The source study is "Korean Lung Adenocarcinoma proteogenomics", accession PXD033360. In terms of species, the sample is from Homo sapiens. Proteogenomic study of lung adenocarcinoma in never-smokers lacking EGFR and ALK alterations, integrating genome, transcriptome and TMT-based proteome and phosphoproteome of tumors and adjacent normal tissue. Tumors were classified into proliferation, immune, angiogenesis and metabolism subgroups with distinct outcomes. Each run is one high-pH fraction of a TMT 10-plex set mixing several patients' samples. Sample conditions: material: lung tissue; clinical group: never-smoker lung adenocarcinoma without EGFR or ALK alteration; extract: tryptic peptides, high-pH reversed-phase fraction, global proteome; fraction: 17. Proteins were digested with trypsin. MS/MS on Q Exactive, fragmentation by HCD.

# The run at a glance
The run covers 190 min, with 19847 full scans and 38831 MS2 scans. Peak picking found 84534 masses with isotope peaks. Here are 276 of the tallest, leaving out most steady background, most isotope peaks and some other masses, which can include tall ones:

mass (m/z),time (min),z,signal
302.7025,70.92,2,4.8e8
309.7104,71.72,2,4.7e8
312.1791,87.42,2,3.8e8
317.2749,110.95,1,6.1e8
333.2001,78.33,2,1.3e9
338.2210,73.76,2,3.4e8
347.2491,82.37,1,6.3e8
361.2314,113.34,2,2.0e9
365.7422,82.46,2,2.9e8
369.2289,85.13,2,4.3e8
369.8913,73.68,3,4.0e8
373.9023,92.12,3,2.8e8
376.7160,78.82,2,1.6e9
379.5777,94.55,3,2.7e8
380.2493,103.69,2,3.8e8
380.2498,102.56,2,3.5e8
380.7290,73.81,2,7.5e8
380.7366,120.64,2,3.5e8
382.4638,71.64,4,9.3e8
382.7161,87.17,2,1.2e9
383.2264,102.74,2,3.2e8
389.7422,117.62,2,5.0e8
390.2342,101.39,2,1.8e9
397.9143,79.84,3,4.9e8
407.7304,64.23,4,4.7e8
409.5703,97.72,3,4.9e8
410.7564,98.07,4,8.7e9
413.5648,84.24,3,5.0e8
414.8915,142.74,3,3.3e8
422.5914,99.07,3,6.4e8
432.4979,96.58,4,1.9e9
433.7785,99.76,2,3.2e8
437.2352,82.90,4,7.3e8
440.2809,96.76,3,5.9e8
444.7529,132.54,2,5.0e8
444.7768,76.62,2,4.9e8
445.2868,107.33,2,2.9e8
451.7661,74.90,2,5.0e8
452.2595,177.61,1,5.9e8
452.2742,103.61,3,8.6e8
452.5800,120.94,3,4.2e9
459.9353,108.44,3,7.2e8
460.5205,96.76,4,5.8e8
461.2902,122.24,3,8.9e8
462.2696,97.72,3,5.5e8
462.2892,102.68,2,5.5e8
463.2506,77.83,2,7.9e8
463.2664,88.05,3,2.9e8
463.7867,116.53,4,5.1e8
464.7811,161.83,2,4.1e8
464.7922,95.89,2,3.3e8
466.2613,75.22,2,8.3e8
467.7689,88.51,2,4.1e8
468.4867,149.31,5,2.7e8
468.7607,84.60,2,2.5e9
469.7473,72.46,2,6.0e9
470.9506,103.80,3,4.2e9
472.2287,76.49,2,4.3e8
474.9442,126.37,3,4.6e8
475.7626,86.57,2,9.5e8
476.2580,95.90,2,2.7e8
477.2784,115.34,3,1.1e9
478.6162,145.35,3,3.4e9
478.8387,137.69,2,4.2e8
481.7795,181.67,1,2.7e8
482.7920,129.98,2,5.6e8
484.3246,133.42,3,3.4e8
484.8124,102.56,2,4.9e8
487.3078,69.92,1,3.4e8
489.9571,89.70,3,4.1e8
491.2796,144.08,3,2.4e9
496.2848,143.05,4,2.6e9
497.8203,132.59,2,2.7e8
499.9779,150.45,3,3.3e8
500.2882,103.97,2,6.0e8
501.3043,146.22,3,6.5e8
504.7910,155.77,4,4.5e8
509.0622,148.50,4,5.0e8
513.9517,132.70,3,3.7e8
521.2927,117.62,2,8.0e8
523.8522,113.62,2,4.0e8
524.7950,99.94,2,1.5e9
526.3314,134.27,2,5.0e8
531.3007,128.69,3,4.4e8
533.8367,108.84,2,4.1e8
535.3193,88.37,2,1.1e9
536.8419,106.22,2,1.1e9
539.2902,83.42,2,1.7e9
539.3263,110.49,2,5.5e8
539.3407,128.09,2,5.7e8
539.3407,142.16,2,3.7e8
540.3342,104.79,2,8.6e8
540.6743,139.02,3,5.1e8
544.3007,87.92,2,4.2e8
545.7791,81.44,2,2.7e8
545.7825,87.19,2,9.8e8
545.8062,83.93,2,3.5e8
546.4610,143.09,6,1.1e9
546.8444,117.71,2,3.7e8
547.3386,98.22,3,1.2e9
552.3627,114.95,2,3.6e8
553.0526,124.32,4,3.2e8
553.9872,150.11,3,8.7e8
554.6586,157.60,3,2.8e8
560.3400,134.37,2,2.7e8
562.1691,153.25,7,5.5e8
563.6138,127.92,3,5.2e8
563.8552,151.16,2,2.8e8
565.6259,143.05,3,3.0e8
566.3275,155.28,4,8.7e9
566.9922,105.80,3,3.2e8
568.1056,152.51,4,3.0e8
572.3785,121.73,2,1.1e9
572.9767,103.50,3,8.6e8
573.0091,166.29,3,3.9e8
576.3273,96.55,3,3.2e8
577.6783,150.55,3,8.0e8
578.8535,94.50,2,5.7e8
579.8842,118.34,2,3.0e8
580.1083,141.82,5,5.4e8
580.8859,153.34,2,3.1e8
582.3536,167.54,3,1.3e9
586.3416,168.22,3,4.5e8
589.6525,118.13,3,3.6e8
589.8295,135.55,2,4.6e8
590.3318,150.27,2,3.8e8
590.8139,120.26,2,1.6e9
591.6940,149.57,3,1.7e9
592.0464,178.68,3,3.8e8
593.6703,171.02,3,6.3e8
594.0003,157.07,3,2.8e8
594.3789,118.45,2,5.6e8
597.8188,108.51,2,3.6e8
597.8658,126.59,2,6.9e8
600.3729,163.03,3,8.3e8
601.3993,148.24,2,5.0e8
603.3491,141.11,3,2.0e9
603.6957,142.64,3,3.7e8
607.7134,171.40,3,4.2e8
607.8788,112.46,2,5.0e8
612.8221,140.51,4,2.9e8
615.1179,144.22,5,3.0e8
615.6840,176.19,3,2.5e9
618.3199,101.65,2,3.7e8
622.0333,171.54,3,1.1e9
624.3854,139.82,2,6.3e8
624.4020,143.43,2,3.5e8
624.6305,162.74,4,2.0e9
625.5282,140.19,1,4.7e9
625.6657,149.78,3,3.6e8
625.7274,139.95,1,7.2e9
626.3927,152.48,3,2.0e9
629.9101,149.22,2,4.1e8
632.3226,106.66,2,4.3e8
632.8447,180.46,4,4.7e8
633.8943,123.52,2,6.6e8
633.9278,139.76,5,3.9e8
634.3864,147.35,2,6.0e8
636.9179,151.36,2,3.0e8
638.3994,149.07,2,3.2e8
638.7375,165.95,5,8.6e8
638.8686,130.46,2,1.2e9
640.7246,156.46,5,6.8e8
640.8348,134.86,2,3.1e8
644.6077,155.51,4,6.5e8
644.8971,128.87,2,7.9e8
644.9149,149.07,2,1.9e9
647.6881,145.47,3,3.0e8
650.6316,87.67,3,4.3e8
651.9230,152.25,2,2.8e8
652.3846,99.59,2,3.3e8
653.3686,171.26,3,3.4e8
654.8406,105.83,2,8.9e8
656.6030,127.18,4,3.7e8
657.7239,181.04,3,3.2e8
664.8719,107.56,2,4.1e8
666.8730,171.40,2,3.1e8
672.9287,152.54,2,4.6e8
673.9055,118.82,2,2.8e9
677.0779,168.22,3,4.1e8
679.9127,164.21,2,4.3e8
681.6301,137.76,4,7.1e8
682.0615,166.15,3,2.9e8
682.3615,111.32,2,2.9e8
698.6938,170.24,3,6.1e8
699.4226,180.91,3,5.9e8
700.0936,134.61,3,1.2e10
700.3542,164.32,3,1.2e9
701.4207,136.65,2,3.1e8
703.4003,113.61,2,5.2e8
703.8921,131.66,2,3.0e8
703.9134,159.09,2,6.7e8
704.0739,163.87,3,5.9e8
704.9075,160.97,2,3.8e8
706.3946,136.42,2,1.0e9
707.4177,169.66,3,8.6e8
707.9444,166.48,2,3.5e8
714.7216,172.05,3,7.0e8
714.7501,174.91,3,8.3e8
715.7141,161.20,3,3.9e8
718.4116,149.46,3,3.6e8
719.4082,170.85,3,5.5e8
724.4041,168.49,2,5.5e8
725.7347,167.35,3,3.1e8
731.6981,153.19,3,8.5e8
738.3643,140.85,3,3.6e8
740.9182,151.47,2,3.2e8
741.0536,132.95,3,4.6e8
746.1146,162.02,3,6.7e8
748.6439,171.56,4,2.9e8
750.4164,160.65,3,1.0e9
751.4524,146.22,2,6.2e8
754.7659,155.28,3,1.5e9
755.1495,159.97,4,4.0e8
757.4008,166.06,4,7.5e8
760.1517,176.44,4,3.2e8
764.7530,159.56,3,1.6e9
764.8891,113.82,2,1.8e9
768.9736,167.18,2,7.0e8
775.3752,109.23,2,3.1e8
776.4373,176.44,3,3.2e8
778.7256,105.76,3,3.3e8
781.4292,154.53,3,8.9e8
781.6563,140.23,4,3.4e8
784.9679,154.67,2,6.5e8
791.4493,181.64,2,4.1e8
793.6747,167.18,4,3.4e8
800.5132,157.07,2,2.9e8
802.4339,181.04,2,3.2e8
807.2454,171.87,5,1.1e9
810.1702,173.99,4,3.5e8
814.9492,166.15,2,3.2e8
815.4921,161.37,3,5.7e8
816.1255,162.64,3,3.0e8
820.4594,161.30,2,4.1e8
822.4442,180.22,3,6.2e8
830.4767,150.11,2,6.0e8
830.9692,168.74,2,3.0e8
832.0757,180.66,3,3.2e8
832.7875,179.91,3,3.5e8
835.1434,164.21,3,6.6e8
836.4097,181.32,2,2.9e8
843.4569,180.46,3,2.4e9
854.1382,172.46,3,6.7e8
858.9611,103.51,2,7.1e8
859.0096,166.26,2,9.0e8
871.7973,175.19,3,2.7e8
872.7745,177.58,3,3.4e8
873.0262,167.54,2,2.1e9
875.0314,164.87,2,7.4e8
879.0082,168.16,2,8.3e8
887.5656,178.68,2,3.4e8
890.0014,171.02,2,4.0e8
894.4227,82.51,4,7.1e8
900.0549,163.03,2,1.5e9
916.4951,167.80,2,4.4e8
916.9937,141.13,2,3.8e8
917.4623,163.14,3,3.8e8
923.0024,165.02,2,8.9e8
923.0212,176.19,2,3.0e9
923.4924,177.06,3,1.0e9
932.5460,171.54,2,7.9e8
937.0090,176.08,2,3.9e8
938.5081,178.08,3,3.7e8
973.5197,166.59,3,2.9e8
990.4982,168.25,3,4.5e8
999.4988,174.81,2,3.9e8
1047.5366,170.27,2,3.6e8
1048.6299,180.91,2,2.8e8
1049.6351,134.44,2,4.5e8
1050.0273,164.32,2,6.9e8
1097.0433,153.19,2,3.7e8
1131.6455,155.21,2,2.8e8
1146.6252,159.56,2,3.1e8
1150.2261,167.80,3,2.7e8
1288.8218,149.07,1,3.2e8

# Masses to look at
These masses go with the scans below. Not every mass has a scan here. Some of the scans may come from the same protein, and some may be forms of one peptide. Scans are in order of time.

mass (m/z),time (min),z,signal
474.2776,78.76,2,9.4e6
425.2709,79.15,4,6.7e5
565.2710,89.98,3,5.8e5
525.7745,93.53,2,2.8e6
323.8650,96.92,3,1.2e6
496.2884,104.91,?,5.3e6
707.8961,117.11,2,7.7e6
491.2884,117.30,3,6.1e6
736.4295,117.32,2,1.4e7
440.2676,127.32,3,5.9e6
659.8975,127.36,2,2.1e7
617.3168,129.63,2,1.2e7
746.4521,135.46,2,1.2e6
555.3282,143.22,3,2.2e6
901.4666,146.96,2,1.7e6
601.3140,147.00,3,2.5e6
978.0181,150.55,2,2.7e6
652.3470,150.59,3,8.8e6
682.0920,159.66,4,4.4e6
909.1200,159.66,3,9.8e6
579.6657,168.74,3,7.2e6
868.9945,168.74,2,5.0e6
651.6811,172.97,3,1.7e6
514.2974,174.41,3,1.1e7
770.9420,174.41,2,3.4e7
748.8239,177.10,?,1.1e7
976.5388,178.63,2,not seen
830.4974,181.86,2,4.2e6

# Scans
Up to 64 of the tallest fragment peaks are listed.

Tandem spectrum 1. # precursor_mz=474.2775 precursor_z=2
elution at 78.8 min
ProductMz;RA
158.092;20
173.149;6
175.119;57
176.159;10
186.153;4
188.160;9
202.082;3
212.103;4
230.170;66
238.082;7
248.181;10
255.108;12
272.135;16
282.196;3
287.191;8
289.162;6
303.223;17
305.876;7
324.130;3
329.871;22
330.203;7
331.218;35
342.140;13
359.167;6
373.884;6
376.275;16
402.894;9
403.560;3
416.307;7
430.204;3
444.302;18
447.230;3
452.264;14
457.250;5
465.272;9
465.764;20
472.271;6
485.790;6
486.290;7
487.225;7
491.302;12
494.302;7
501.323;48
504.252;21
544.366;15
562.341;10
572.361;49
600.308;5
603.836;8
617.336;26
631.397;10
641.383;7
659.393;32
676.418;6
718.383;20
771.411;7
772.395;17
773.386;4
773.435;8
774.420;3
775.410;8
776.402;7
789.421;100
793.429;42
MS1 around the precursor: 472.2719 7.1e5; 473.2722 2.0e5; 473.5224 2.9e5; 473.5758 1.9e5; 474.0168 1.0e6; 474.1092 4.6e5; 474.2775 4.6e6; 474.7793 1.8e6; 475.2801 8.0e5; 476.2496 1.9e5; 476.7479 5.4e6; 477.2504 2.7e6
Identified fragments:
* 175.12 = y_1
* 289.16 = y_2
* 447.23 = y_4
* 504.25 = y_5
* 617.34 = y_6
* 331.22 = b_1
* 444.30 = b_2
* 501.32 = b_3
* 572.36 = b_4
* 659.39 = b_5
* 773.44 = b_6
* 158.09 = y_1-NH3
* 272.14 = y_2-NH3
* 359.17 = y_3-NH3
* 430.20 = y_4-NH3
* 487.23 = y_5-NH3
* 600.31 = y_6-NH3
* 641.38 = b_5-H2O
* 303.22 = a_1
* 416.31 = a_2
* 544.37 = a_4
* 631.40 = a_5
* 465.27 = precursor-H2O++
* 465.76 = precursor-NH3++
* 202.08 = internal SN
* 230.17 = intact tag
First choice: (+229.16)-TLGASNR
Conf.: almost certain
Lower-ranked matches: n/a
Source protein: Myeloperoxidase (MPO, P05164)

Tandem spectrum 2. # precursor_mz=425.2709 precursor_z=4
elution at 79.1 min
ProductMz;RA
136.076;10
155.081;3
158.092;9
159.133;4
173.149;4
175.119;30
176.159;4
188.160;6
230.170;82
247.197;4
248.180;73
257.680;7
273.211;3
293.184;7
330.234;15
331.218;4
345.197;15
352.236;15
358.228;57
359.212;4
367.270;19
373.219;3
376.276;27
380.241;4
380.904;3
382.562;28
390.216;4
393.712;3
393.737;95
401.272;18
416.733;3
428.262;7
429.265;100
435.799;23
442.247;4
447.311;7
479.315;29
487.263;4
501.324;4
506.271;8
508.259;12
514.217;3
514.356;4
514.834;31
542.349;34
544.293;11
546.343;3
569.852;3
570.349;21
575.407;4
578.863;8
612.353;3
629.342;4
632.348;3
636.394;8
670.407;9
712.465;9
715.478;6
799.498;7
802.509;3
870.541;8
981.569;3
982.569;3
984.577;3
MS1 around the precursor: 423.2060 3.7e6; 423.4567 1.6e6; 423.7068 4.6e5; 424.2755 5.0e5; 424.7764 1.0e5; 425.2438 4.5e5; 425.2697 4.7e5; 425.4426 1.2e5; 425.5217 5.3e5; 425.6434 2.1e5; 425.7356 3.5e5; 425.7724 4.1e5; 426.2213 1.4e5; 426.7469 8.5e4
Identified fragments:
* 376.28 = y_1
* 367.27 = y_2++
* 435.80 = y_3++
* 479.32 = y_4++
* 514.83 = y_5++
* 578.86 = y_6++
* 358.23 = b_1
* 429.27 = b_2
* 542.35 = b_3
* 670.41 = b_4
* 569.85 = y_6-H2O++
* 570.35 = y_6-NH3++
* 330.23 = a_1
* 401.27 = a_2
* 514.36 = a_3
* 230.17 = intact tag
First choice: (+229.16)-QAIQASHK(+229.16)K(+229.16)
Conf.: almost certain
Lower-ranked matches: n/a
Source protein: Complement component C6 (C6, P13671)

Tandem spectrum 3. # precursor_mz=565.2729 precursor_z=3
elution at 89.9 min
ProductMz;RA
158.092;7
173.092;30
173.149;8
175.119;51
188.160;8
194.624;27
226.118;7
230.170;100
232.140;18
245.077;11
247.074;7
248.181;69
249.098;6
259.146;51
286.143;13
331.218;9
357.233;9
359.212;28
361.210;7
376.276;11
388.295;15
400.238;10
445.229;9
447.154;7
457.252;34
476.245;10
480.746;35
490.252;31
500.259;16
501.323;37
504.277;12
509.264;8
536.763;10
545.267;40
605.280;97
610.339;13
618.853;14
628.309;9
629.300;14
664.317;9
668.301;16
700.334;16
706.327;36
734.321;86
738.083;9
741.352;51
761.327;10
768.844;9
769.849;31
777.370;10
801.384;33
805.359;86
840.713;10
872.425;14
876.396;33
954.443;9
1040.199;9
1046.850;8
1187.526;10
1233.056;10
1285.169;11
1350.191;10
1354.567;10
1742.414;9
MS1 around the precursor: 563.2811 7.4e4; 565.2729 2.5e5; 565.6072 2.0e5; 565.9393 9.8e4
Identified fragments:
* 175.12 = y_1
* 232.14 = y_2
* 194.62 = y_3++
* 259.15 = y_4++
* 445.23 = y_8++
* 480.75 = y_9++
* 545.27 = y_10++
* 668.30 = y_12++
* 359.21 = b_1
* 490.25 = b_2
* 605.28 = b_3
* 734.32 = b_4
* 805.36 = b_5
* 876.40 = b_6
* 158.09 = y_1-NH3
* 500.26 = y_4-NH3
* 629.30 = y_5-NH3
* 700.33 = y_6-NH3
* 801.38 = y_7-NH3
* 872.43 = y_8-NH3
* 1187.53 = y_11-NH3
* 331.22 = a_1
* 706.33 = a_4
* 777.37 = a_5
* 173.09 = internal AT
* 245.08 = internal DE
* 247.07 = internal MD
* 447.15 = internal MDEA
* 230.17 = intact tag
First choice: (+229.16)-EMDEAATAEERGR
Conf.: almost certain
Lower-ranked matches: n/a
Source protein: Eukaryotic translation initiation factor 4 gamma 1 (EIF4G1, Q04637)

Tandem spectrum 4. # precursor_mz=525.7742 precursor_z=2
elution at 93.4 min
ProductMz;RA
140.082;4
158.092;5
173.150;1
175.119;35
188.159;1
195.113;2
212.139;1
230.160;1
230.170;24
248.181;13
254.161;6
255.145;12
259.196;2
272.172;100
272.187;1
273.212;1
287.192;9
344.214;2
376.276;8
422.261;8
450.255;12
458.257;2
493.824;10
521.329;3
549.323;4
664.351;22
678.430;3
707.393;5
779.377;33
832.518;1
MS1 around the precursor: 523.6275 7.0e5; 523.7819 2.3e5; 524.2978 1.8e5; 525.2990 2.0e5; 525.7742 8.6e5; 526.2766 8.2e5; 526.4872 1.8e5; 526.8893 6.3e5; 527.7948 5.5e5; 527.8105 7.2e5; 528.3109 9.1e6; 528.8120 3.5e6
Identified fragments:
* 175.12 = y_1
* 272.17 = y_2
* 287.19 = b_1
* 450.26 = b_2
* 549.32 = b_3
* 664.35 = b_4
* 779.38 = b_5
* 158.09 = y_1-NH3
* 254.16 = y_2-H2O
* 255.15 = y_2-NH3
* 259.20 = a_1
* 422.26 = a_2
* 521.33 = a_3
* 230.17 = intact tag
First choice: (+229.16)-GYVDDPR
Conf.: almost certain
Lower-ranked matches: n/a
Source protein: ADP-ribose pyrophosphatase, mitochondrial (NUDT9, Q9BW91)

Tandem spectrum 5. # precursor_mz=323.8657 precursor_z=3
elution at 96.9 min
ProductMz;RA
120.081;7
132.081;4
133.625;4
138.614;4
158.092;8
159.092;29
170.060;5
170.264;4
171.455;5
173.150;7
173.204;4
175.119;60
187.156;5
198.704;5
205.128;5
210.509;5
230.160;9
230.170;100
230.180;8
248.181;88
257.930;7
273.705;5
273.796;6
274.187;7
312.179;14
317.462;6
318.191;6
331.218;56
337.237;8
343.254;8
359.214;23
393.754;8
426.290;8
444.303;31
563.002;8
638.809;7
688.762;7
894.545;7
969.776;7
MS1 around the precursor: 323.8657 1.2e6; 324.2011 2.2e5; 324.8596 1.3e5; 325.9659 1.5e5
Identified fragments: no ion series assigned
First choice: unknown

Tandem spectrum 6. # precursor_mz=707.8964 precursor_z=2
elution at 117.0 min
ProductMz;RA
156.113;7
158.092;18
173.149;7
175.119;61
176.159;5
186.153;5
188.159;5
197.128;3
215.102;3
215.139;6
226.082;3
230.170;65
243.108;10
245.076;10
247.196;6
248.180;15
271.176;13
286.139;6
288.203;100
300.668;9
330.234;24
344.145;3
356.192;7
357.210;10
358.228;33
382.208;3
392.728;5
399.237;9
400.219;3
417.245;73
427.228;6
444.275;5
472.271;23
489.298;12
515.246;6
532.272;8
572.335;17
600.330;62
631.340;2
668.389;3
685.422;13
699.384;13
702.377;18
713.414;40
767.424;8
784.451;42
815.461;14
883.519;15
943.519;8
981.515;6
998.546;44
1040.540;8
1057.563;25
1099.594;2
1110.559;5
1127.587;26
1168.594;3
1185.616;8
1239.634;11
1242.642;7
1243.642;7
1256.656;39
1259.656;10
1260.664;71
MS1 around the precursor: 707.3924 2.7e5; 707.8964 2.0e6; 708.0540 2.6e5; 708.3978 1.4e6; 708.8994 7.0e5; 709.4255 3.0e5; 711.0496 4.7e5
Identified fragments:
* 175.12 = y_1
* 288.20 = y_2
* 417.25 = y_3
* 532.27 = y_4
* 631.34 = y_5
* 702.38 = y_6
* 815.46 = y_7
* 943.52 = y_8
* 1057.56 = y_9
* 358.23 = b_1
* 472.27 = b_2
* 600.33 = b_3
* 713.41 = b_4
* 784.45 = b_5
* 883.52 = b_6
* 998.55 = b_7
* 1127.59 = b_8
* 158.09 = y_1-NH3
* 271.18 = y_2-NH3
* 399.24 = y_3-H2O
* 400.22 = y_3-NH3
* 515.25 = y_4-NH3
* 1040.54 = y_9-NH3
* 767.42 = b_5-NH3
* 981.52 = b_7-NH3
* 1110.56 = b_8-NH3
* 330.23 = a_1
* 444.28 = a_2
* 572.34 = a_3
* 685.42 = a_4
* 1099.59 = a_8
* 699.38 = precursor-NH3++
* 215.10 = internal VD
* 243.11 = internal NQ
* 245.08 = internal DE
* 286.14 = internal AVD
* 344.15 = internal VDE
* 356.19 = internal NQI
* 427.23 = internal NQIA
* 230.17 = intact tag
First choice: (+229.16)-QNQIAVDEIR
Conf.: almost certain
Lower-ranked matches: n/a
Source protein: Myeloperoxidase (MPO, P05164)

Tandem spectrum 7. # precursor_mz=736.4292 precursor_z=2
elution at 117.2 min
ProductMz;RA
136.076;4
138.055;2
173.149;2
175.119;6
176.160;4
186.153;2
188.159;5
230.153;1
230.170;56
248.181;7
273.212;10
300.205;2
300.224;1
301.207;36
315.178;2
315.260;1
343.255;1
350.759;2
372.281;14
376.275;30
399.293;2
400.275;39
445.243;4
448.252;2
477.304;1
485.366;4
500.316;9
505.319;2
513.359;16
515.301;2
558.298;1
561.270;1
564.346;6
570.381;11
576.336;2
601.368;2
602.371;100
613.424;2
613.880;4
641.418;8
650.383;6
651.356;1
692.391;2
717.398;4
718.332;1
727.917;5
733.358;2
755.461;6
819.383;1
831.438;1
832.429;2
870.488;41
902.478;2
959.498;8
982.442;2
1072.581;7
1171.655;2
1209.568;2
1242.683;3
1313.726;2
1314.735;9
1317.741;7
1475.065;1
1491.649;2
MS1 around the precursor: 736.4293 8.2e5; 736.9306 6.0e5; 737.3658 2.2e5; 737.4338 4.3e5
Identified fragments:
* 376.28 = y_1
* 505.32 = y_2
* 602.37 = y_3
* 717.40 = y_4
* 831.44 = y_5
* 902.48 = y_6
* 959.50 = y_7
* 1072.58 = y_8
* 1171.66 = y_9
* 301.21 = b_1
* 400.28 = b_2
* 513.36 = b_3
* 570.38 = b_4
* 641.42 = b_5
* 755.46 = b_6
* 870.49 = b_7
* 273.21 = a_1
* 372.28 = a_2
* 485.37 = a_3
* 613.42 = a_5
* 727.92 = precursor-NH3++
* 230.17 = intact tag
First choice: (+229.16)-AVLGANDPEK(+229.16)
Conf.: almost certain
Lower-ranked matches: n/a
Source protein: Sterol-4-alpha-carboxylate 3-dehydrogenase, decarboxylating (NSDHL, Q15738)

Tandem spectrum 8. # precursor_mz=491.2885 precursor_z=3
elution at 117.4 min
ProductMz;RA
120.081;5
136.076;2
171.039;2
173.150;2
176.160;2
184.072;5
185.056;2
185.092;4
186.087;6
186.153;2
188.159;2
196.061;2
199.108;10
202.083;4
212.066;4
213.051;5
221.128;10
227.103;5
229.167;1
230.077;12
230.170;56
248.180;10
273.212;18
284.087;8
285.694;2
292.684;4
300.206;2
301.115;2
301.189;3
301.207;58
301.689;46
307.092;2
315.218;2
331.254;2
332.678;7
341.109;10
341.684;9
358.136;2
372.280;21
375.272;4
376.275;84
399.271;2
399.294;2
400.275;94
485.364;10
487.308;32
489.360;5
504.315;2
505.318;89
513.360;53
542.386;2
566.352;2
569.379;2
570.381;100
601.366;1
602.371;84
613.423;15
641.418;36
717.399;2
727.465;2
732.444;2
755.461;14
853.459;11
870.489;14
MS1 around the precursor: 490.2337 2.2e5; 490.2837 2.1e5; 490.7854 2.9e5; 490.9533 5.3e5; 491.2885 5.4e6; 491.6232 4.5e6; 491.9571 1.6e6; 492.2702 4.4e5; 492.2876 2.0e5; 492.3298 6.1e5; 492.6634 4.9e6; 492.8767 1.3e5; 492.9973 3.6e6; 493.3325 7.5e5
The same neutral mass as scan 7, at another charge and at about the same time. The peaks in common include that scan's b_4, b_5, b_6, b_7, y_1, y_2, y_3 and y_4.
Identified fragments:
* 376.28 = y_1
* 505.32 = y_2
* 602.37 = y_3
* 301.69 = y_3++
* 717.40 = y_4
* 301.21 = b_1
* 400.28 = b_2
* 513.36 = b_3
* 570.38 = b_4
* 641.42 = b_5
* 755.46 = b_6
* 870.49 = b_7
* 487.31 = y_2-H2O
* 292.68 = y_3-H2O++
* 853.46 = b_7-NH3
* 273.21 = a_1
* 372.28 = a_2
* 485.36 = a_3
* 542.39 = a_4
* 613.42 = a_5
* 727.47 = a_6
* 186.09 = internal AN
* 199.11 = internal PE-CO
* 202.08 = internal ND-CO
* 227.10 = internal PE
* 230.08 = internal ND
* 301.12 = internal AND
* 358.14 = internal GAND
* 230.17 = intact tag
First choice: (+229.16)-AVLGANDPEK(+229.16)
Conf.: almost certain
Lower-ranked matches: n/a
Source protein: Sterol-4-alpha-carboxylate 3-dehydrogenase, decarboxylating (NSDHL, Q15738)

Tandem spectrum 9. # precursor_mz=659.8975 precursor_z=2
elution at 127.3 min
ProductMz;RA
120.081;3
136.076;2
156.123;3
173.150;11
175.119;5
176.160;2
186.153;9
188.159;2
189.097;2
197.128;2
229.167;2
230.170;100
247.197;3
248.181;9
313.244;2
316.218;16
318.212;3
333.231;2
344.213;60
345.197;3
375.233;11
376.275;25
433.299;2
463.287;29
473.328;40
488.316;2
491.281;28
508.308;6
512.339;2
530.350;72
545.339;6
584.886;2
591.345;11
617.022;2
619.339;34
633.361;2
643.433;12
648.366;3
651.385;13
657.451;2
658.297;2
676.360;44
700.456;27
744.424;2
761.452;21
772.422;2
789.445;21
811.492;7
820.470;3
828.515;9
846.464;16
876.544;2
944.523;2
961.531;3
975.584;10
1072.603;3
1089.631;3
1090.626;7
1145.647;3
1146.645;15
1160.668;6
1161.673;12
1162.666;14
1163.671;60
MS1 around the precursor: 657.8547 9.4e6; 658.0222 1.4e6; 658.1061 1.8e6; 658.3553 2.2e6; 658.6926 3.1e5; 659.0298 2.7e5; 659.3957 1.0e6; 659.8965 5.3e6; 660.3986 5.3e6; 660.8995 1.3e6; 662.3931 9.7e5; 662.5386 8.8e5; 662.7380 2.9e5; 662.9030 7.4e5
Identified fragments:
* 376.28 = y_1
* 473.33 = y_2
* 530.35 = y_3
* 643.43 = y_4
* 700.46 = y_5
* 828.52 = y_6
* 975.58 = y_7
* 344.21 = b_1
* 491.28 = b_2
* 619.34 = b_3
* 676.36 = b_4
* 789.45 = b_5
* 846.46 = b_6
* 512.34 = y_3-H2O
* 811.49 = y_6-NH3
* 772.42 = b_5-NH3
* 316.22 = a_1
* 463.29 = a_2
* 591.35 = a_3
* 648.37 = a_4
* 761.45 = a_5
* 651.39 = precursor-NH3++
* 120.08 = immonium F
* 230.17 = intact tag
First choice: (+229.16)-NFQGIGPK(+229.16)
Conf.: almost certain
Lower-ranked matches: n/a
Source protein: Macrophage metalloelastase (MMP12, P39900)

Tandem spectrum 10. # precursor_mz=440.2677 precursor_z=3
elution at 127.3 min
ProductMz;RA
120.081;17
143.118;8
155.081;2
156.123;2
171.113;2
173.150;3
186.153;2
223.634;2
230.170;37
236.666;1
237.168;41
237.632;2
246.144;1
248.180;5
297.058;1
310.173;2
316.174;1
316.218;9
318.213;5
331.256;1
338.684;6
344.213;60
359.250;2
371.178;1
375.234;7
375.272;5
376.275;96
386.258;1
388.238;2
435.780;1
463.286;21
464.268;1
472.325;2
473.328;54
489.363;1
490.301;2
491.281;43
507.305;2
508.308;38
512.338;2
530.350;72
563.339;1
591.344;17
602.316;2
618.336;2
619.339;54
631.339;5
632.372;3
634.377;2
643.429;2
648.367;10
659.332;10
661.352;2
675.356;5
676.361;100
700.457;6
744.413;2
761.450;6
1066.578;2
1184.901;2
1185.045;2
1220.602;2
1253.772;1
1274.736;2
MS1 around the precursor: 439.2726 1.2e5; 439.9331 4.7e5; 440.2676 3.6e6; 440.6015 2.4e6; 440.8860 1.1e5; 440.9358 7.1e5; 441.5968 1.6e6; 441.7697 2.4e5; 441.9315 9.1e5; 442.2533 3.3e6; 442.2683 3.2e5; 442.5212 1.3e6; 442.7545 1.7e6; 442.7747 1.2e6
The same neutral mass as scan 9, in a different charge state and at about the same time. Recurring here: scan 9's b_2, b_3, b_4, y_1, y_2, y_3, y_4 and y_5.
Identified fragments:
* 376.28 = y_1
* 473.33 = y_2
* 237.17 = y_2++
* 530.35 = y_3
* 643.43 = y_4
* 700.46 = y_5
* 344.21 = b_1
* 491.28 = b_2
* 619.34 = b_3
* 676.36 = b_4
* 359.25 = y_1-NH3
* 512.34 = y_3-H2O
* 602.32 = b_3-NH3
* 659.33 = b_4-NH3
* 316.22 = a_1
* 463.29 = a_2
* 591.34 = a_3
* 648.37 = a_4
* 143.12 = internal GI-CO
* 155.08 = internal GP
* 171.11 = internal GI
* 120.08 = immonium F
* 230.17 = intact tag
First choice: (+229.16)-NFQGIGPK(+229.16)
Conf.: almost certain
Lower-ranked matches: n/a
Source protein: Macrophage metalloelastase (MMP12, P39900)

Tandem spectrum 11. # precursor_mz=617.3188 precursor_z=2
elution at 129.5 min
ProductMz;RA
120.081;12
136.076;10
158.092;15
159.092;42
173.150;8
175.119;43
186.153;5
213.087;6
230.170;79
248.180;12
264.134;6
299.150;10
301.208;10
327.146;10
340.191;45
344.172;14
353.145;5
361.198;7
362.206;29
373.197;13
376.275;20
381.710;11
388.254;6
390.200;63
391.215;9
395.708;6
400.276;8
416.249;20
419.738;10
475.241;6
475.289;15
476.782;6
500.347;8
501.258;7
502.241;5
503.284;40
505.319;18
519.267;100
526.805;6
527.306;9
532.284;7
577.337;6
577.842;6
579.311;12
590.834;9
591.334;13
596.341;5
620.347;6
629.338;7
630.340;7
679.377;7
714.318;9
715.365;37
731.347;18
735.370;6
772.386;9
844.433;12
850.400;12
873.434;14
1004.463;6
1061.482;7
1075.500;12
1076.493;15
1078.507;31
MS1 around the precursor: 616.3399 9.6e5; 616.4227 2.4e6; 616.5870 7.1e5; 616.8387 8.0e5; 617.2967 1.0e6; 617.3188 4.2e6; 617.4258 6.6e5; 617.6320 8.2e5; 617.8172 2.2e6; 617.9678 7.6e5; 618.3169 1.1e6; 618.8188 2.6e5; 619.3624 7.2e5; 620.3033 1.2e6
Identified fragments:
* 175.12 = y_1
* 361.20 = y_2
* 519.27 = y_4
* 731.35 = y_6
* 844.43 = y_7
* 390.20 = b_1
* 503.28 = b_2
* 715.37 = b_4
* 772.39 = b_5
* 873.43 = b_6
* 158.09 = y_1-NH3
* 344.17 = y_2-NH3
* 501.26 = y_4-H2O
* 502.24 = y_4-NH3
* 714.32 = y_6-NH3
* 362.21 = a_1
* 475.29 = a_2
* 213.09 = internal PD
* 159.09 = immonium W
* 230.17 = intact tag
First choice: (+229.16)-C(+57.02)LPDGTWR
Conf.: almost certain
Lower-ranked matches: n/a
Source protein: Complement component C6 (C6, P13671)

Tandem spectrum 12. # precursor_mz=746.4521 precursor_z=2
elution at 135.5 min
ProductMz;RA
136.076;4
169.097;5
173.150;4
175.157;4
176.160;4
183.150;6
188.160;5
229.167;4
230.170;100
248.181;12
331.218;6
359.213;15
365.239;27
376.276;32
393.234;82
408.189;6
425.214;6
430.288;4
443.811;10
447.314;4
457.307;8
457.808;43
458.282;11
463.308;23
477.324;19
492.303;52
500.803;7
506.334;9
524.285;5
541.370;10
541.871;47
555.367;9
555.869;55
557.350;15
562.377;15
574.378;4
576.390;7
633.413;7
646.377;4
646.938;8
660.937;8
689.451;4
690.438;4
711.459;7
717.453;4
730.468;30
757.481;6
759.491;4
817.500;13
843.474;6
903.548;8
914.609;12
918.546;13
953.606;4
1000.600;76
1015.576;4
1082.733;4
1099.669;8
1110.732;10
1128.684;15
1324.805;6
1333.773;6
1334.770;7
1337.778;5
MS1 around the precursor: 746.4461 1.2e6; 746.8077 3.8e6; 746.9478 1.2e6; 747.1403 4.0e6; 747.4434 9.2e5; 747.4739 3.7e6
Identified fragments:
* 376.28 = y_1
* 477.32 = y_2
* 576.39 = y_3
* 690.44 = y_4
* 903.55 = y_7
* 1000.60 = y_8
* 500.80 = y_8++
* 1099.67 = y_9
* 393.23 = b_1
* 492.30 = b_2
* 646.38 = b_4
* 1015.58 = b_8
* 365.24 = a_1
* 425.21 = internal PGVGN
* 524.29 = internal PGVGNV
* 136.08 = immonium Y
* 230.17 = intact tag
First choice: (+229.16)-YVPGVGNVTK(+229.16)
Conf.: almost certain
Lower-ranked matches: n/a
Source protein: E3 ubiquitin-protein ligase UBR1 (UBR1, Q8IWV7)

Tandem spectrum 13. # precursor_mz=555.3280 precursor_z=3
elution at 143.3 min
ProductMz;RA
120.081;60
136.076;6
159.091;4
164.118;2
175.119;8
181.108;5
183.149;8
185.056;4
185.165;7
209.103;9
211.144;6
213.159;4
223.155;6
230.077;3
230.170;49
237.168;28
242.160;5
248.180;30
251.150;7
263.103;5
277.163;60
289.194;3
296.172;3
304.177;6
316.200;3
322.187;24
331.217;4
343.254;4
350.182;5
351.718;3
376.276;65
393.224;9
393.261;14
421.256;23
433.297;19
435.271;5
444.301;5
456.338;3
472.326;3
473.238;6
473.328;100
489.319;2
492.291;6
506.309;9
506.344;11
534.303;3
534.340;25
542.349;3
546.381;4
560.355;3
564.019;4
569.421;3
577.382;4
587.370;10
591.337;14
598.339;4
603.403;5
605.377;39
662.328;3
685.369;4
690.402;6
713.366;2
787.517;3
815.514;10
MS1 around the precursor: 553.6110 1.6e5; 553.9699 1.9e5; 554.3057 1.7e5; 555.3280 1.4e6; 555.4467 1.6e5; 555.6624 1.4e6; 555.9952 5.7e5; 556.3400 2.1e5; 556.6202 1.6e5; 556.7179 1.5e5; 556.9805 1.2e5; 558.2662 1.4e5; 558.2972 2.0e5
Identified fragments:
* 376.28 = y_1
* 473.33 = y_2
* 237.17 = y_2++
* 587.37 = y_3
* 213.16 = b_2
* 421.26 = b_4
* 534.34 = b_5
* 605.38 = b_6
* 351.72 = b_7++
* 815.51 = b_8
* 685.37 = y_4-NH3
* 185.17 = a_2
* 393.26 = a_4
* 506.34 = a_5
* 577.38 = a_6
* 787.52 = a_8
* 181.11 = internal AH-CO
* 183.15 = internal PL-CO
* 209.10 = internal AH
* 211.14 = internal PL
* 223.16 = internal HL-CO
* 230.08 = internal DN
* 251.15 = internal HL
* 263.10 = internal FD
* 322.19 = internal LAH
* 393.22 = internal AHLA
* 435.27 = internal LAHL
* 473.24 = internal PLFD
* 120.08 = immonium F
* 230.17 = intact tag
First choice: VLAHLAPLFDNPK(+229.16)
Conf.: almost certain
Lower-ranked matches: n/a
Source protein: Isoform 2 of Integrator complex subunit 3 (INTS3, Q68E01-2) (or a close relative)

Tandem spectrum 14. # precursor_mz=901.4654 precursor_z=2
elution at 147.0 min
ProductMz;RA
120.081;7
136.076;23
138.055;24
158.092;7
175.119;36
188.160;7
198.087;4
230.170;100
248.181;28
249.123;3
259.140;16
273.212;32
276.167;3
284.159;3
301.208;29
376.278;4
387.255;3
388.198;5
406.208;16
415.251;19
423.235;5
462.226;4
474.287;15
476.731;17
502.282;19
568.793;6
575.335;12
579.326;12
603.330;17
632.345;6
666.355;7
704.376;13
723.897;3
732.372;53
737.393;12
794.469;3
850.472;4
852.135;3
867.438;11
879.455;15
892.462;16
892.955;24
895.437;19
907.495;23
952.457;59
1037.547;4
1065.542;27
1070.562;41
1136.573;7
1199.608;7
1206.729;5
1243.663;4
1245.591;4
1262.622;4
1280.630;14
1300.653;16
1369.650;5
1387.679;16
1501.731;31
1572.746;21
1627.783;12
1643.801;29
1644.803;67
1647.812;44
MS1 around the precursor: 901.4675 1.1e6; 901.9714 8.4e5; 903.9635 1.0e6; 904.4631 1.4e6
Identified fragments:
* 175.12 = y_1
* 276.17 = y_2
* 423.24 = y_3
* 579.33 = y_5
* 666.36 = y_6
* 737.39 = y_7
* 850.47 = y_8
* 907.50 = y_9
* 1070.56 = y_10
* 1199.61 = y_11
* 1300.65 = y_12
* 1387.68 = y_13
* 1501.73 = y_14
* 301.21 = b_1
* 415.25 = b_2
* 502.28 = b_3
* 603.33 = b_4
* 732.37 = b_5
* 895.44 = b_6
* 952.46 = b_7
* 1065.54 = b_8
* 1136.57 = b_9
* 1280.63 = b_11
* 158.09 = y_1-NH3
* 259.14 = y_2-NH3
* 406.21 = y_3-NH3
* 1262.62 = b_11-H2O
* 273.21 = a_1
* 387.26 = a_2
* 474.29 = a_3
* 575.34 = a_4
* 704.38 = a_5
* 867.44 = a_6
* 1037.55 = a_8
* 892.46 = precursor-H2O++
* 892.96 = precursor-NH3++
* 249.12 = internal FT
* 120.08 = immonium F
* 136.08 = immonium Y
* 230.17 = intact tag
First choice: (+229.16)-ANSTEYGLASGVFTR
Conf.: almost certain
Lower-ranked matches: n/a
Source protein: Mitochondrial 10-formyltetrahydrofolate dehydrogenase (ALDH1L2, Q3SY69)

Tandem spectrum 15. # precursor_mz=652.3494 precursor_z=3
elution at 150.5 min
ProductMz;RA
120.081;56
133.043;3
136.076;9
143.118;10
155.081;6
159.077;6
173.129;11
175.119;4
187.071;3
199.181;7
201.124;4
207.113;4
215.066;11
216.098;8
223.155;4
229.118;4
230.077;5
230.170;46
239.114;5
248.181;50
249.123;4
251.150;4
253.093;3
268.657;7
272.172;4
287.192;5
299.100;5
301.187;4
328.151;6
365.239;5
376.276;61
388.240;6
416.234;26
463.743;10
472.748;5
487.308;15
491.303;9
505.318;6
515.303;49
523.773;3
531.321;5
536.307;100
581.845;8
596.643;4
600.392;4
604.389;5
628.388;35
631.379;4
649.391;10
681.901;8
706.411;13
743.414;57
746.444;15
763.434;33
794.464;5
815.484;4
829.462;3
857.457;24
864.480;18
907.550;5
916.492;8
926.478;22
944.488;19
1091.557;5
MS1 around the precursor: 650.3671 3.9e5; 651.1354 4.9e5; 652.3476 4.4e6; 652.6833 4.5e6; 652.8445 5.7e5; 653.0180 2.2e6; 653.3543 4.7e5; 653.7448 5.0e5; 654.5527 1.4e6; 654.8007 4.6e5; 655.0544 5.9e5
Identified fragments:
* 376.28 = y_1
* 536.31 = y_2
* 268.66 = y_2++
* 649.39 = y_3
* 706.41 = y_4
* 763.43 = y_5
* 864.48 = y_6
* 287.19 = b_1
* 416.23 = b_2
* 515.30 = b_3
* 628.39 = b_4
* 743.41 = b_5
* 857.46 = b_6
* 944.49 = b_7
* 1091.56 = b_8
* 631.38 = y_3-H2O
* 926.48 = b_7-H2O
* 388.24 = a_2
* 487.31 = a_3
* 600.39 = a_4
* 829.46 = a_6
* 916.49 = a_7
* 159.08 = internal TG
* 201.12 = internal EV-CO
* 216.10 = internal TGG
* 229.12 = internal EV
* 230.08 = internal DN
* 249.12 = internal FT
* 120.08 = immonium F
* 133.04 = immonium C(cam)
* 230.17 = intact tag
First choice: (+229.16)-GEVLDNSFTGGIC(+57.02)K(+229.16)
Conf.: almost certain
Lower-ranked matches: n/a
Source protein: Complement component C6 (C6, P13671)

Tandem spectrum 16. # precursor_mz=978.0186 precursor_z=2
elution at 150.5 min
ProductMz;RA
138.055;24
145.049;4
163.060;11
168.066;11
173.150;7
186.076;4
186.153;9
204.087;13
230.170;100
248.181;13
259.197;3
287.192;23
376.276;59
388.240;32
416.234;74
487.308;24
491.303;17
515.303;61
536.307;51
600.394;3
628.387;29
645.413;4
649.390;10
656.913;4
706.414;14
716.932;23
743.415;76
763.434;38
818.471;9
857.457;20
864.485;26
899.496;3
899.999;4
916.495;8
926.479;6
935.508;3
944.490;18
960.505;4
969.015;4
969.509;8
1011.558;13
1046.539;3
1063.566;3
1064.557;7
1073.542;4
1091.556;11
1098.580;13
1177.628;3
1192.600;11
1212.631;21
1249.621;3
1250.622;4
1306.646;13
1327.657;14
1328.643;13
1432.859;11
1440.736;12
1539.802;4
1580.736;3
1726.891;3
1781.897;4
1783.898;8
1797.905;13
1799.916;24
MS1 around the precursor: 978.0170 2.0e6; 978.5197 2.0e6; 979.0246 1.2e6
Same neutral mass as scan 15, at another charge and at about the same time. The peaks in common include scan 15's b_7, b_8, y_1, y_2, y_3, y_4, y_5 and y_6.
Identified fragments:
* 376.28 = y_1
* 536.31 = y_2
* 649.39 = y_3
* 706.41 = y_4
* 763.43 = y_5
* 864.49 = y_6
* 1011.56 = y_7
* 1098.58 = y_8
* 1212.63 = y_9
* 1327.66 = y_10
* 1440.74 = y_11
* 1539.80 = y_12
* 287.19 = b_1
* 416.23 = b_2
* 515.30 = b_3
* 628.39 = b_4
* 743.42 = b_5
* 857.46 = b_6
* 944.49 = b_7
* 1091.56 = b_8
* 1192.60 = b_9
* 1249.62 = b_10
* 1306.65 = b_11
* 926.48 = b_7-H2O
* 1073.54 = b_8-H2O
* 259.20 = a_1
* 388.24 = a_2
* 487.31 = a_3
* 600.39 = a_4
* 916.50 = a_7
* 1063.57 = a_8
* 969.02 = precursor-H2O++
* 969.51 = precursor-NH3++
* 230.17 = intact tag
* 1250.62 = b_10 M+1
First choice: (+229.16)-GEVLDNSFTGGIC(+57.02)K(+229.16)
Conf.: almost certain
Lower-ranked matches: n/a
Source protein: Complement component C6 (C6, P13671)

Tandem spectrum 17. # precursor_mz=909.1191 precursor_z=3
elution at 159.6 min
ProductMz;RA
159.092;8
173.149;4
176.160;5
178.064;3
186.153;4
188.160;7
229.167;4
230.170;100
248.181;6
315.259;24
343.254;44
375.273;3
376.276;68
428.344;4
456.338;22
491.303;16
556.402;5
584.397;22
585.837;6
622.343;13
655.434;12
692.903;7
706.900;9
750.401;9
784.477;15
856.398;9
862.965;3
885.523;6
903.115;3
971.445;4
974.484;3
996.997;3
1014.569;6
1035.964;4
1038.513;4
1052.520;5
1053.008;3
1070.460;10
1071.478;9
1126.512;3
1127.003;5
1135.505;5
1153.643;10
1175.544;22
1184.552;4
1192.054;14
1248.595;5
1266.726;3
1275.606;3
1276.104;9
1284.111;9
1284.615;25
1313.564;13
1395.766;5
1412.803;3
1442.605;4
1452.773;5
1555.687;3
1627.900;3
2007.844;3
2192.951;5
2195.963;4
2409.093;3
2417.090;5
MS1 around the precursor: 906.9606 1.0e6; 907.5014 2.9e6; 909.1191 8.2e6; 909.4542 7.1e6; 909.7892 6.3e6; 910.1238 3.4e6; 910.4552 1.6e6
Identified fragments:
* 376.28 = y_1
* 491.30 = y_2
* 622.34 = y_3
* 750.40 = y_4
* 1070.46 = y_6
* 1313.56 = y_8
* 1442.61 = y_9
* 1555.69 = y_10
* 856.40 = y_11++
* 971.45 = y_13++
* 1035.96 = y_14++
* 1071.48 = y_15++
* 1135.51 = y_16++
* 1192.05 = y_17++
* 343.25 = b_1
* 456.34 = b_2
* 584.40 = b_3
* 655.43 = b_4
* 784.48 = b_5
* 885.52 = b_6
* 1014.57 = b_7
* 585.84 = b_8++
* 1412.80 = b_10
* 706.90 = b_10++
* 1052.52 = b_15++
* 1175.54 = b_17++
* 1126.51 = y_16-H2O++
* 1127.00 = y_16-NH3++
* 1153.64 = b_8-NH3
* 1266.73 = b_9-NH3
* 1395.77 = b_10-NH3
* 315.26 = a_1
* 428.34 = a_2
* 556.40 = a_3
* 903.12 = precursor-H2O+++
* 159.09 = immonium W
* 230.17 = intact tag
First choice: (+229.16)-LLQAETERLEGWC(+57.02)C(+57.02)QMDK(+229.16)
Conf.: almost certain
Lower-ranked matches: n/a
Source protein: Disks large-associated protein 4 (DLGAP4, Q9Y2H0)

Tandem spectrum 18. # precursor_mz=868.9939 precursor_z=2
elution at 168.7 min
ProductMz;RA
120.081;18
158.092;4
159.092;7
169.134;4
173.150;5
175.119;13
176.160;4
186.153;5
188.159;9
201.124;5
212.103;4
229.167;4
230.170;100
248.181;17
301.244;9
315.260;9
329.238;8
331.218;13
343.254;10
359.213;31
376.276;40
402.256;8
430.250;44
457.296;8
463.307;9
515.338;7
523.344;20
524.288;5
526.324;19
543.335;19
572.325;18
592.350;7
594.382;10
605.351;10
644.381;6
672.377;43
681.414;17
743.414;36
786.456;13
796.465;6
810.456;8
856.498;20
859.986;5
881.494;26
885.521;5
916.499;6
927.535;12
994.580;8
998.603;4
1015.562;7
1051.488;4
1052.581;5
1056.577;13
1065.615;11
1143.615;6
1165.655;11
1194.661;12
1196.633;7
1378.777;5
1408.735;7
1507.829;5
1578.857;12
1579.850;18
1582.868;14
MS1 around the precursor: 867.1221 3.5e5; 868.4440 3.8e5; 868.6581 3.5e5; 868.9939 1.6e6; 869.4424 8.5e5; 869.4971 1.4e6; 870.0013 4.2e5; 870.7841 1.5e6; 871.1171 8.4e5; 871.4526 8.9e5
Identified fragments:
* 376.28 = y_1
* 523.34 = y_2
* 594.38 = y_3
* 681.41 = y_4
* 810.46 = y_5
* 881.49 = y_6
* 994.58 = y_7
* 1065.62 = y_8
* 1194.66 = y_9
* 1378.78 = y_11
* 359.21 = b_1
* 430.25 = b_2
* 543.34 = b_3
* 672.38 = b_4
* 743.41 = b_5
* 856.50 = b_6
* 927.54 = b_7
* 1056.58 = b_8
* 1143.62 = b_9
* 1196.63 = b_10-H2O
* 331.22 = a_1
* 402.26 = a_2
* 515.34 = a_3
* 644.38 = a_4
* 859.99 = precursor-H2O++
* 120.08 = immonium F
* 230.17 = intact tag
First choice: (+229.16)-EAIEAIAESAFK(+229.16)
Conf.: almost certain
Lower-ranked matches: n/a
Source protein: 1-phosphatidylinositol 4,5-bisphosphate phosphodiesterase beta-2 (PLCB2, Q00722)

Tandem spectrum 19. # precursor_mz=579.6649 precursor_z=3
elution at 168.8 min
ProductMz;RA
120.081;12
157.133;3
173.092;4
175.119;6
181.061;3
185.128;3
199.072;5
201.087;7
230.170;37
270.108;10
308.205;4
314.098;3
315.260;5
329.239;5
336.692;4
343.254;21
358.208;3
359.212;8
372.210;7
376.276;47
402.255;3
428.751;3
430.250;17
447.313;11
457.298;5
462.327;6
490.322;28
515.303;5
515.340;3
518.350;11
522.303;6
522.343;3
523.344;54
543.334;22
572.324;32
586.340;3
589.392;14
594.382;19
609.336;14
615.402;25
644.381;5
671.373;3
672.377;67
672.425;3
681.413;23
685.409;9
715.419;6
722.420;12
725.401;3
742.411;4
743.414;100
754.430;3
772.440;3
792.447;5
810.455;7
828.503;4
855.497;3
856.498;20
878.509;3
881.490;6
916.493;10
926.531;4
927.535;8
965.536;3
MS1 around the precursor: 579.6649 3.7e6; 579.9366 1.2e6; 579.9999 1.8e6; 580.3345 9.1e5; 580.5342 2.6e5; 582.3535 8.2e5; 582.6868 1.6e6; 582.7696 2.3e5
Same neutral mass as scan 18, in a different charge state and at about the same time. Shared peaks include that scan's b_6, b_7, y_1, y_2, y_3, y_4, y_5 and y_6.
Identified fragments:
* 376.28 = y_1
* 523.34 = y_2
* 594.38 = y_3
* 681.41 = y_4
* 810.46 = y_5
* 881.49 = y_6
* 359.21 = b_1
* 430.25 = b_2
* 543.33 = b_3
* 672.38 = b_4
* 743.41 = b_5
* 856.50 = b_6
* 927.54 = b_7
* 792.45 = y_5-H2O
* 725.40 = b_5-H2O
* 402.26 = a_2
* 515.34 = a_3
* 644.38 = a_4
* 715.42 = a_5
* 828.50 = a_6
* 157.13 = internal AI-CO
* 173.09 = internal EA-CO
* 185.13 = internal AI
* 201.09 = internal EA
* 120.08 = immonium F
* 230.17 = intact tag
First choice: (+229.16)-EAIEAIAESAFK(+229.16)
Conf.: almost certain
Lower-ranked matches: n/a
Source protein: 1-phosphatidylinositol 4,5-bisphosphate phosphodiesterase beta-2 (PLCB2, Q00722)

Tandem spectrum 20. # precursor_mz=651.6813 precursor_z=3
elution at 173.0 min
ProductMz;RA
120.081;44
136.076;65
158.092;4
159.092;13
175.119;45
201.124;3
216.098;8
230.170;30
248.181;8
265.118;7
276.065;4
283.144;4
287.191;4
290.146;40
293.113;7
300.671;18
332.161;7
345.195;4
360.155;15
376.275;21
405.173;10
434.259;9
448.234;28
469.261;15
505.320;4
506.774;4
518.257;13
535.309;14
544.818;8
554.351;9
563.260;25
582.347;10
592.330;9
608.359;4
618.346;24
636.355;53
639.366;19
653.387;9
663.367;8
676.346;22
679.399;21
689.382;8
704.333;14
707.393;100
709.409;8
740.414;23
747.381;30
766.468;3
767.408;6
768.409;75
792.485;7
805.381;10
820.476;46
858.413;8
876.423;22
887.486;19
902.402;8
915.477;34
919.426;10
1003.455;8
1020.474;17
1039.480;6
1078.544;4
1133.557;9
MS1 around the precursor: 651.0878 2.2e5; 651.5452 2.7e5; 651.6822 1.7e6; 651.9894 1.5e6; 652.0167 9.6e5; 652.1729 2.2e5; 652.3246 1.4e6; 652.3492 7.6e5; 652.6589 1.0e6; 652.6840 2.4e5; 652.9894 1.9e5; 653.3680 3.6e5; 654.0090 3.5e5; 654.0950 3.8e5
Identified fragments:
* 175.12 = y_1
* 290.15 = y_2
* 405.17 = y_3
* 518.26 = y_4
* 704.33 = y_5
* 805.38 = y_6
* 919.43 = y_7
* 1020.47 = y_8
* 1133.56 = y_9
* 287.19 = b_1
* 434.26 = b_2
* 535.31 = b_3
* 636.36 = b_4
* 707.39 = b_5
* 820.48 = b_6
* 158.09 = y_1-NH3
* 902.40 = y_7-NH3
* 1003.46 = y_8-NH3
* 618.35 = b_4-H2O
* 689.38 = b_5-H2O
* 608.36 = a_4
* 679.40 = a_5
* 792.49 = a_6
* 216.10 = internal TN
* 120.08 = immonium F
* 159.09 = immonium W
* 230.17 = intact tag
First choice: (+229.16)-GFTTAILTNTWLDDR
Conf.: almost certain
Lower-ranked matches: n/a
Source protein: Bifunctional epoxide hydrolase 2 (EPHX2, P34913)

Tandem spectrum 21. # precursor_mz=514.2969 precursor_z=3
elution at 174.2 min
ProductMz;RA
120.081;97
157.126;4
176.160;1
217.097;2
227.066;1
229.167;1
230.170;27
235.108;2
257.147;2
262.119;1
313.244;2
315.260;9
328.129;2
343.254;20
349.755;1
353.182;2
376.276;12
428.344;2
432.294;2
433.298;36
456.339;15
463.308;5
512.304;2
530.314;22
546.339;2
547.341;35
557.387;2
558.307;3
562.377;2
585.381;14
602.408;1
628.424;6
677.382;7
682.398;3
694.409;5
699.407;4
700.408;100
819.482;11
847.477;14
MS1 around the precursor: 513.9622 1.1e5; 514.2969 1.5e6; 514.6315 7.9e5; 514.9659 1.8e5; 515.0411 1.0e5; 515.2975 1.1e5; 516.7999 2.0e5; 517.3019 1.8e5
Identified fragments:
* 376.28 = y_1
* 433.30 = y_2
* 547.34 = y_3
* 694.41 = y_4
* 343.25 = b_1
* 456.34 = b_2
* 585.38 = b_3
* 700.41 = b_4
* 847.48 = b_5
* 530.31 = y_3-NH3
* 677.38 = y_4-NH3
* 682.40 = b_4-H2O
* 315.26 = a_1
* 428.34 = a_2
* 557.39 = a_3
* 819.48 = a_5
* 262.12 = internal FN
* 120.08 = immonium F
* 230.17 = intact tag
First choice: (+229.16)-LLQ(+0.98)DFFNGK(+229.16)
Conf.: almost certain
Lower-ranked matches: n/a
Source protein: Heat shock cognate 71 kDa protein (HSPA8, P11142) (or a close relative)

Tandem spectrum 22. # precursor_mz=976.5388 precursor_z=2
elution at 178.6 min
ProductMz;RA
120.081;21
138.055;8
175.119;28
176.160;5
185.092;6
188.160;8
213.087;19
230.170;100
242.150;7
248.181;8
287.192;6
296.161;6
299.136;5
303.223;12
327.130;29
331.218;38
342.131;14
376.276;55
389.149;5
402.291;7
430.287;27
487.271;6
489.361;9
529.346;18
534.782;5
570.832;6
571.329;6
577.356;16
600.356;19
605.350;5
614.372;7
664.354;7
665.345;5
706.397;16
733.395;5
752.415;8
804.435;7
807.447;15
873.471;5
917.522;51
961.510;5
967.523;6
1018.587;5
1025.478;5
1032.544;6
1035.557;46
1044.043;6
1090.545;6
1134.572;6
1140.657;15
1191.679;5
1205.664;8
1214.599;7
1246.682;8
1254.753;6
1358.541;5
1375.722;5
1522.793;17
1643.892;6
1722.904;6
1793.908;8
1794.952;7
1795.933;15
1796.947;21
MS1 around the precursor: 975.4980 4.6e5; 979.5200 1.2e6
Identified fragments:
* 175.12 = y_1
* 529.35 = y_4
* 804.44 = y_6
* 917.52 = y_7
* 1032.54 = y_8
* 1246.68 = y_10
* 1375.72 = y_11
* 1522.79 = y_12
* 331.22 = b_1
* 430.29 = b_2
* 577.36 = b_3
* 706.40 = b_4
* 807.45 = b_5
* 1035.56 = b_7
* 1205.66 = b_9
* 303.22 = a_1
* 402.29 = a_2
* 242.15 = internal QL
* 120.08 = immonium F
* 230.17 = intact tag
First choice: (+229.16)-TVFETLDIGW(+31.99)QLLR
Conf.: highly likely
Lower-ranked matches: n/a
Source protein: V-type proton ATPase subunit B, brain isoform (ATP6V1B2, P21281)

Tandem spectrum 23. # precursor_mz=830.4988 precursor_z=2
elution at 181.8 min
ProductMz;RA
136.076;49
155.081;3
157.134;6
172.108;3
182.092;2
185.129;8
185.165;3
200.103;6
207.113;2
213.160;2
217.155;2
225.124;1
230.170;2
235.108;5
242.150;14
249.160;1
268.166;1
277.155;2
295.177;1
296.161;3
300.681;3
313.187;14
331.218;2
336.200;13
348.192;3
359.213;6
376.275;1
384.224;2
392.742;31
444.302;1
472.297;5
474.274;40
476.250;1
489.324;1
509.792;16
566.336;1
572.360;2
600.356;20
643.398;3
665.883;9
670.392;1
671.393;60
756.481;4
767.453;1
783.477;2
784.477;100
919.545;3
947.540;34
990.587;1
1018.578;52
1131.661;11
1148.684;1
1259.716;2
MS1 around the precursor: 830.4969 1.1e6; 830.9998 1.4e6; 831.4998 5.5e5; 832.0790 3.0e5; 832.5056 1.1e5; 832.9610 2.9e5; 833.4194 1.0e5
Identified fragments:
* 217.16 = y_2
* 359.21 = b_1
* 472.30 = b_2
* 600.36 = b_3
* 671.39 = b_4
* 784.48 = b_5
* 947.54 = b_6
* 1018.58 = b_7
* 1131.66 = b_8
* 1259.72 = b_9
* 767.45 = b_5-NH3
* 331.22 = a_1
* 444.30 = a_2
* 572.36 = a_3
* 643.40 = a_4
* 756.48 = a_5
* 919.55 = a_6
* 990.59 = a_7
* 157.13 = internal AL-CO
* 172.11 = internal QA-CO
* 185.13 = internal AL
* 185.17 = internal LV-CO
* 200.10 = internal QA
* 207.11 = internal YA-CO
* 213.16 = internal LV
* 235.11 = internal YA
* 242.15 = internal LQ
* 249.16 = internal LY-CO
* 277.16 = internal LY
* 313.19 = internal LQA
* 348.19 = internal ALY
* 384.22 = internal ALQA
* 476.25 = internal QALY
* 136.08 = immonium Y
* 230.17 = intact tag
First choice: (+229.16)-ELQALYALQALVV
Conf.: almost certain
Lower-ranked matches: n/a
Source protein: Eukaryotic translation initiation factor 4 gamma 1 (EIF4G1, Q04637)

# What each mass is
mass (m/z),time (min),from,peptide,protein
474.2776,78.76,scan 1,(+229.16)-TLGASNR,MPO
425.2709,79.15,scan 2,(+229.16)-QAIQASHK(+229.16)K(+229.16),C6
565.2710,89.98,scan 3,(+229.16)-EMDEAATAEERGR,EIF4G1
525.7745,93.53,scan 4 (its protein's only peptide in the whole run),(+229.16)-GYVDDPR,NUDT9 (rests on one peptide)
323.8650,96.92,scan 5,no label,-
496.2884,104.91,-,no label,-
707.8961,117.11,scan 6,(+229.16)-QNQIAVDEIR,MPO
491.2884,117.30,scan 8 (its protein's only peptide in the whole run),(+229.16)-AVLGANDPEK(+229.16),NSDHL (rests on one peptide)
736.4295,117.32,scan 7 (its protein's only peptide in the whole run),(+229.16)-AVLGANDPEK(+229.16),NSDHL (rests on one peptide)
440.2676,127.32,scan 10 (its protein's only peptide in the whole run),(+229.16)-NFQGIGPK(+229.16),MMP12 (rests on one peptide)
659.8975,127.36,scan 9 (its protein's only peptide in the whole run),(+229.16)-NFQGIGPK(+229.16),MMP12 (rests on one peptide)
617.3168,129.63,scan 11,(+229.16)-C(+57.02)LPDGTWR,C6
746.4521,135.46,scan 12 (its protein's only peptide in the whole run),(+229.16)-YVPGVGNVTK(+229.16),UBR1 (rests on one peptide)
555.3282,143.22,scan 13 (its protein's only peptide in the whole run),VLAHLAPLFDNPK(+229.16),INTS3 (or a close relative) (rests on one peptide)
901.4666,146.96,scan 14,(+229.16)-ANSTEYGLASGVFTR,ALDH1L2
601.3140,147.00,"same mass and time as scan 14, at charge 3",(+229.16)-ANSTEYGLASGVFTR,ALDH1L2
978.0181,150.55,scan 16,(+229.16)-GEVLDNSFTGGIC(+57.02)K(+229.16),C6
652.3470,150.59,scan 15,(+229.16)-GEVLDNSFTGGIC(+57.02)K(+229.16),C6
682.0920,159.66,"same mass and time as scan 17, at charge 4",(+229.16)-LLQAETERLEGWC(+57.02)C(+57.02)QMDK(+229.16),DLGAP4
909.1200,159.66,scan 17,(+229.16)-LLQAETERLEGWC(+57.02)C(+57.02)QMDK(+229.16),DLGAP4
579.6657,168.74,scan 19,(+229.16)-EAIEAIAESAFK(+229.16),PLCB2
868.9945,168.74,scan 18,(+229.16)-EAIEAIAESAFK(+229.16),PLCB2
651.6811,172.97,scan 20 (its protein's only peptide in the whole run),(+229.16)-GFTTAILTNTWLDDR,EPHX2 (rests on one peptide)
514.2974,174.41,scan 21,(+229.16)-LLQ(+0.98)DFFNGK(+229.16),HSPA8 (or a close relative)
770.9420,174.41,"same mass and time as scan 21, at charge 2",(+229.16)-LLQ(+0.98)DFFNGK(+229.16),HSPA8 (or a close relative)
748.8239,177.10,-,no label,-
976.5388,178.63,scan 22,(+229.16)-TVFETLDIGW(+31.99)QLLR,ATP6V1B2
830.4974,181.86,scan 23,(+229.16)-ELQALYALQALVV,EIF4G1

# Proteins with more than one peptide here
- Scans 1 and 6: 2 peptides of Myeloperoxidase (MPO, P05164). These scans cover residues 187-193 and 560-569 of its 745 residues.
- Scans 2, 11, 15 and 16: 3 peptides of Complement component C6 (C6, P13671). These scans cover residues 206-219, 301-309 and 686-693 of its 934 residues.
- Scans 3 and 23: 2 peptides of Eukaryotic translation initiation factor 4 gamma 1 (EIF4G1, Q04637). These scans cover residues 867-879 and 1521-1533 of its 1599 residues.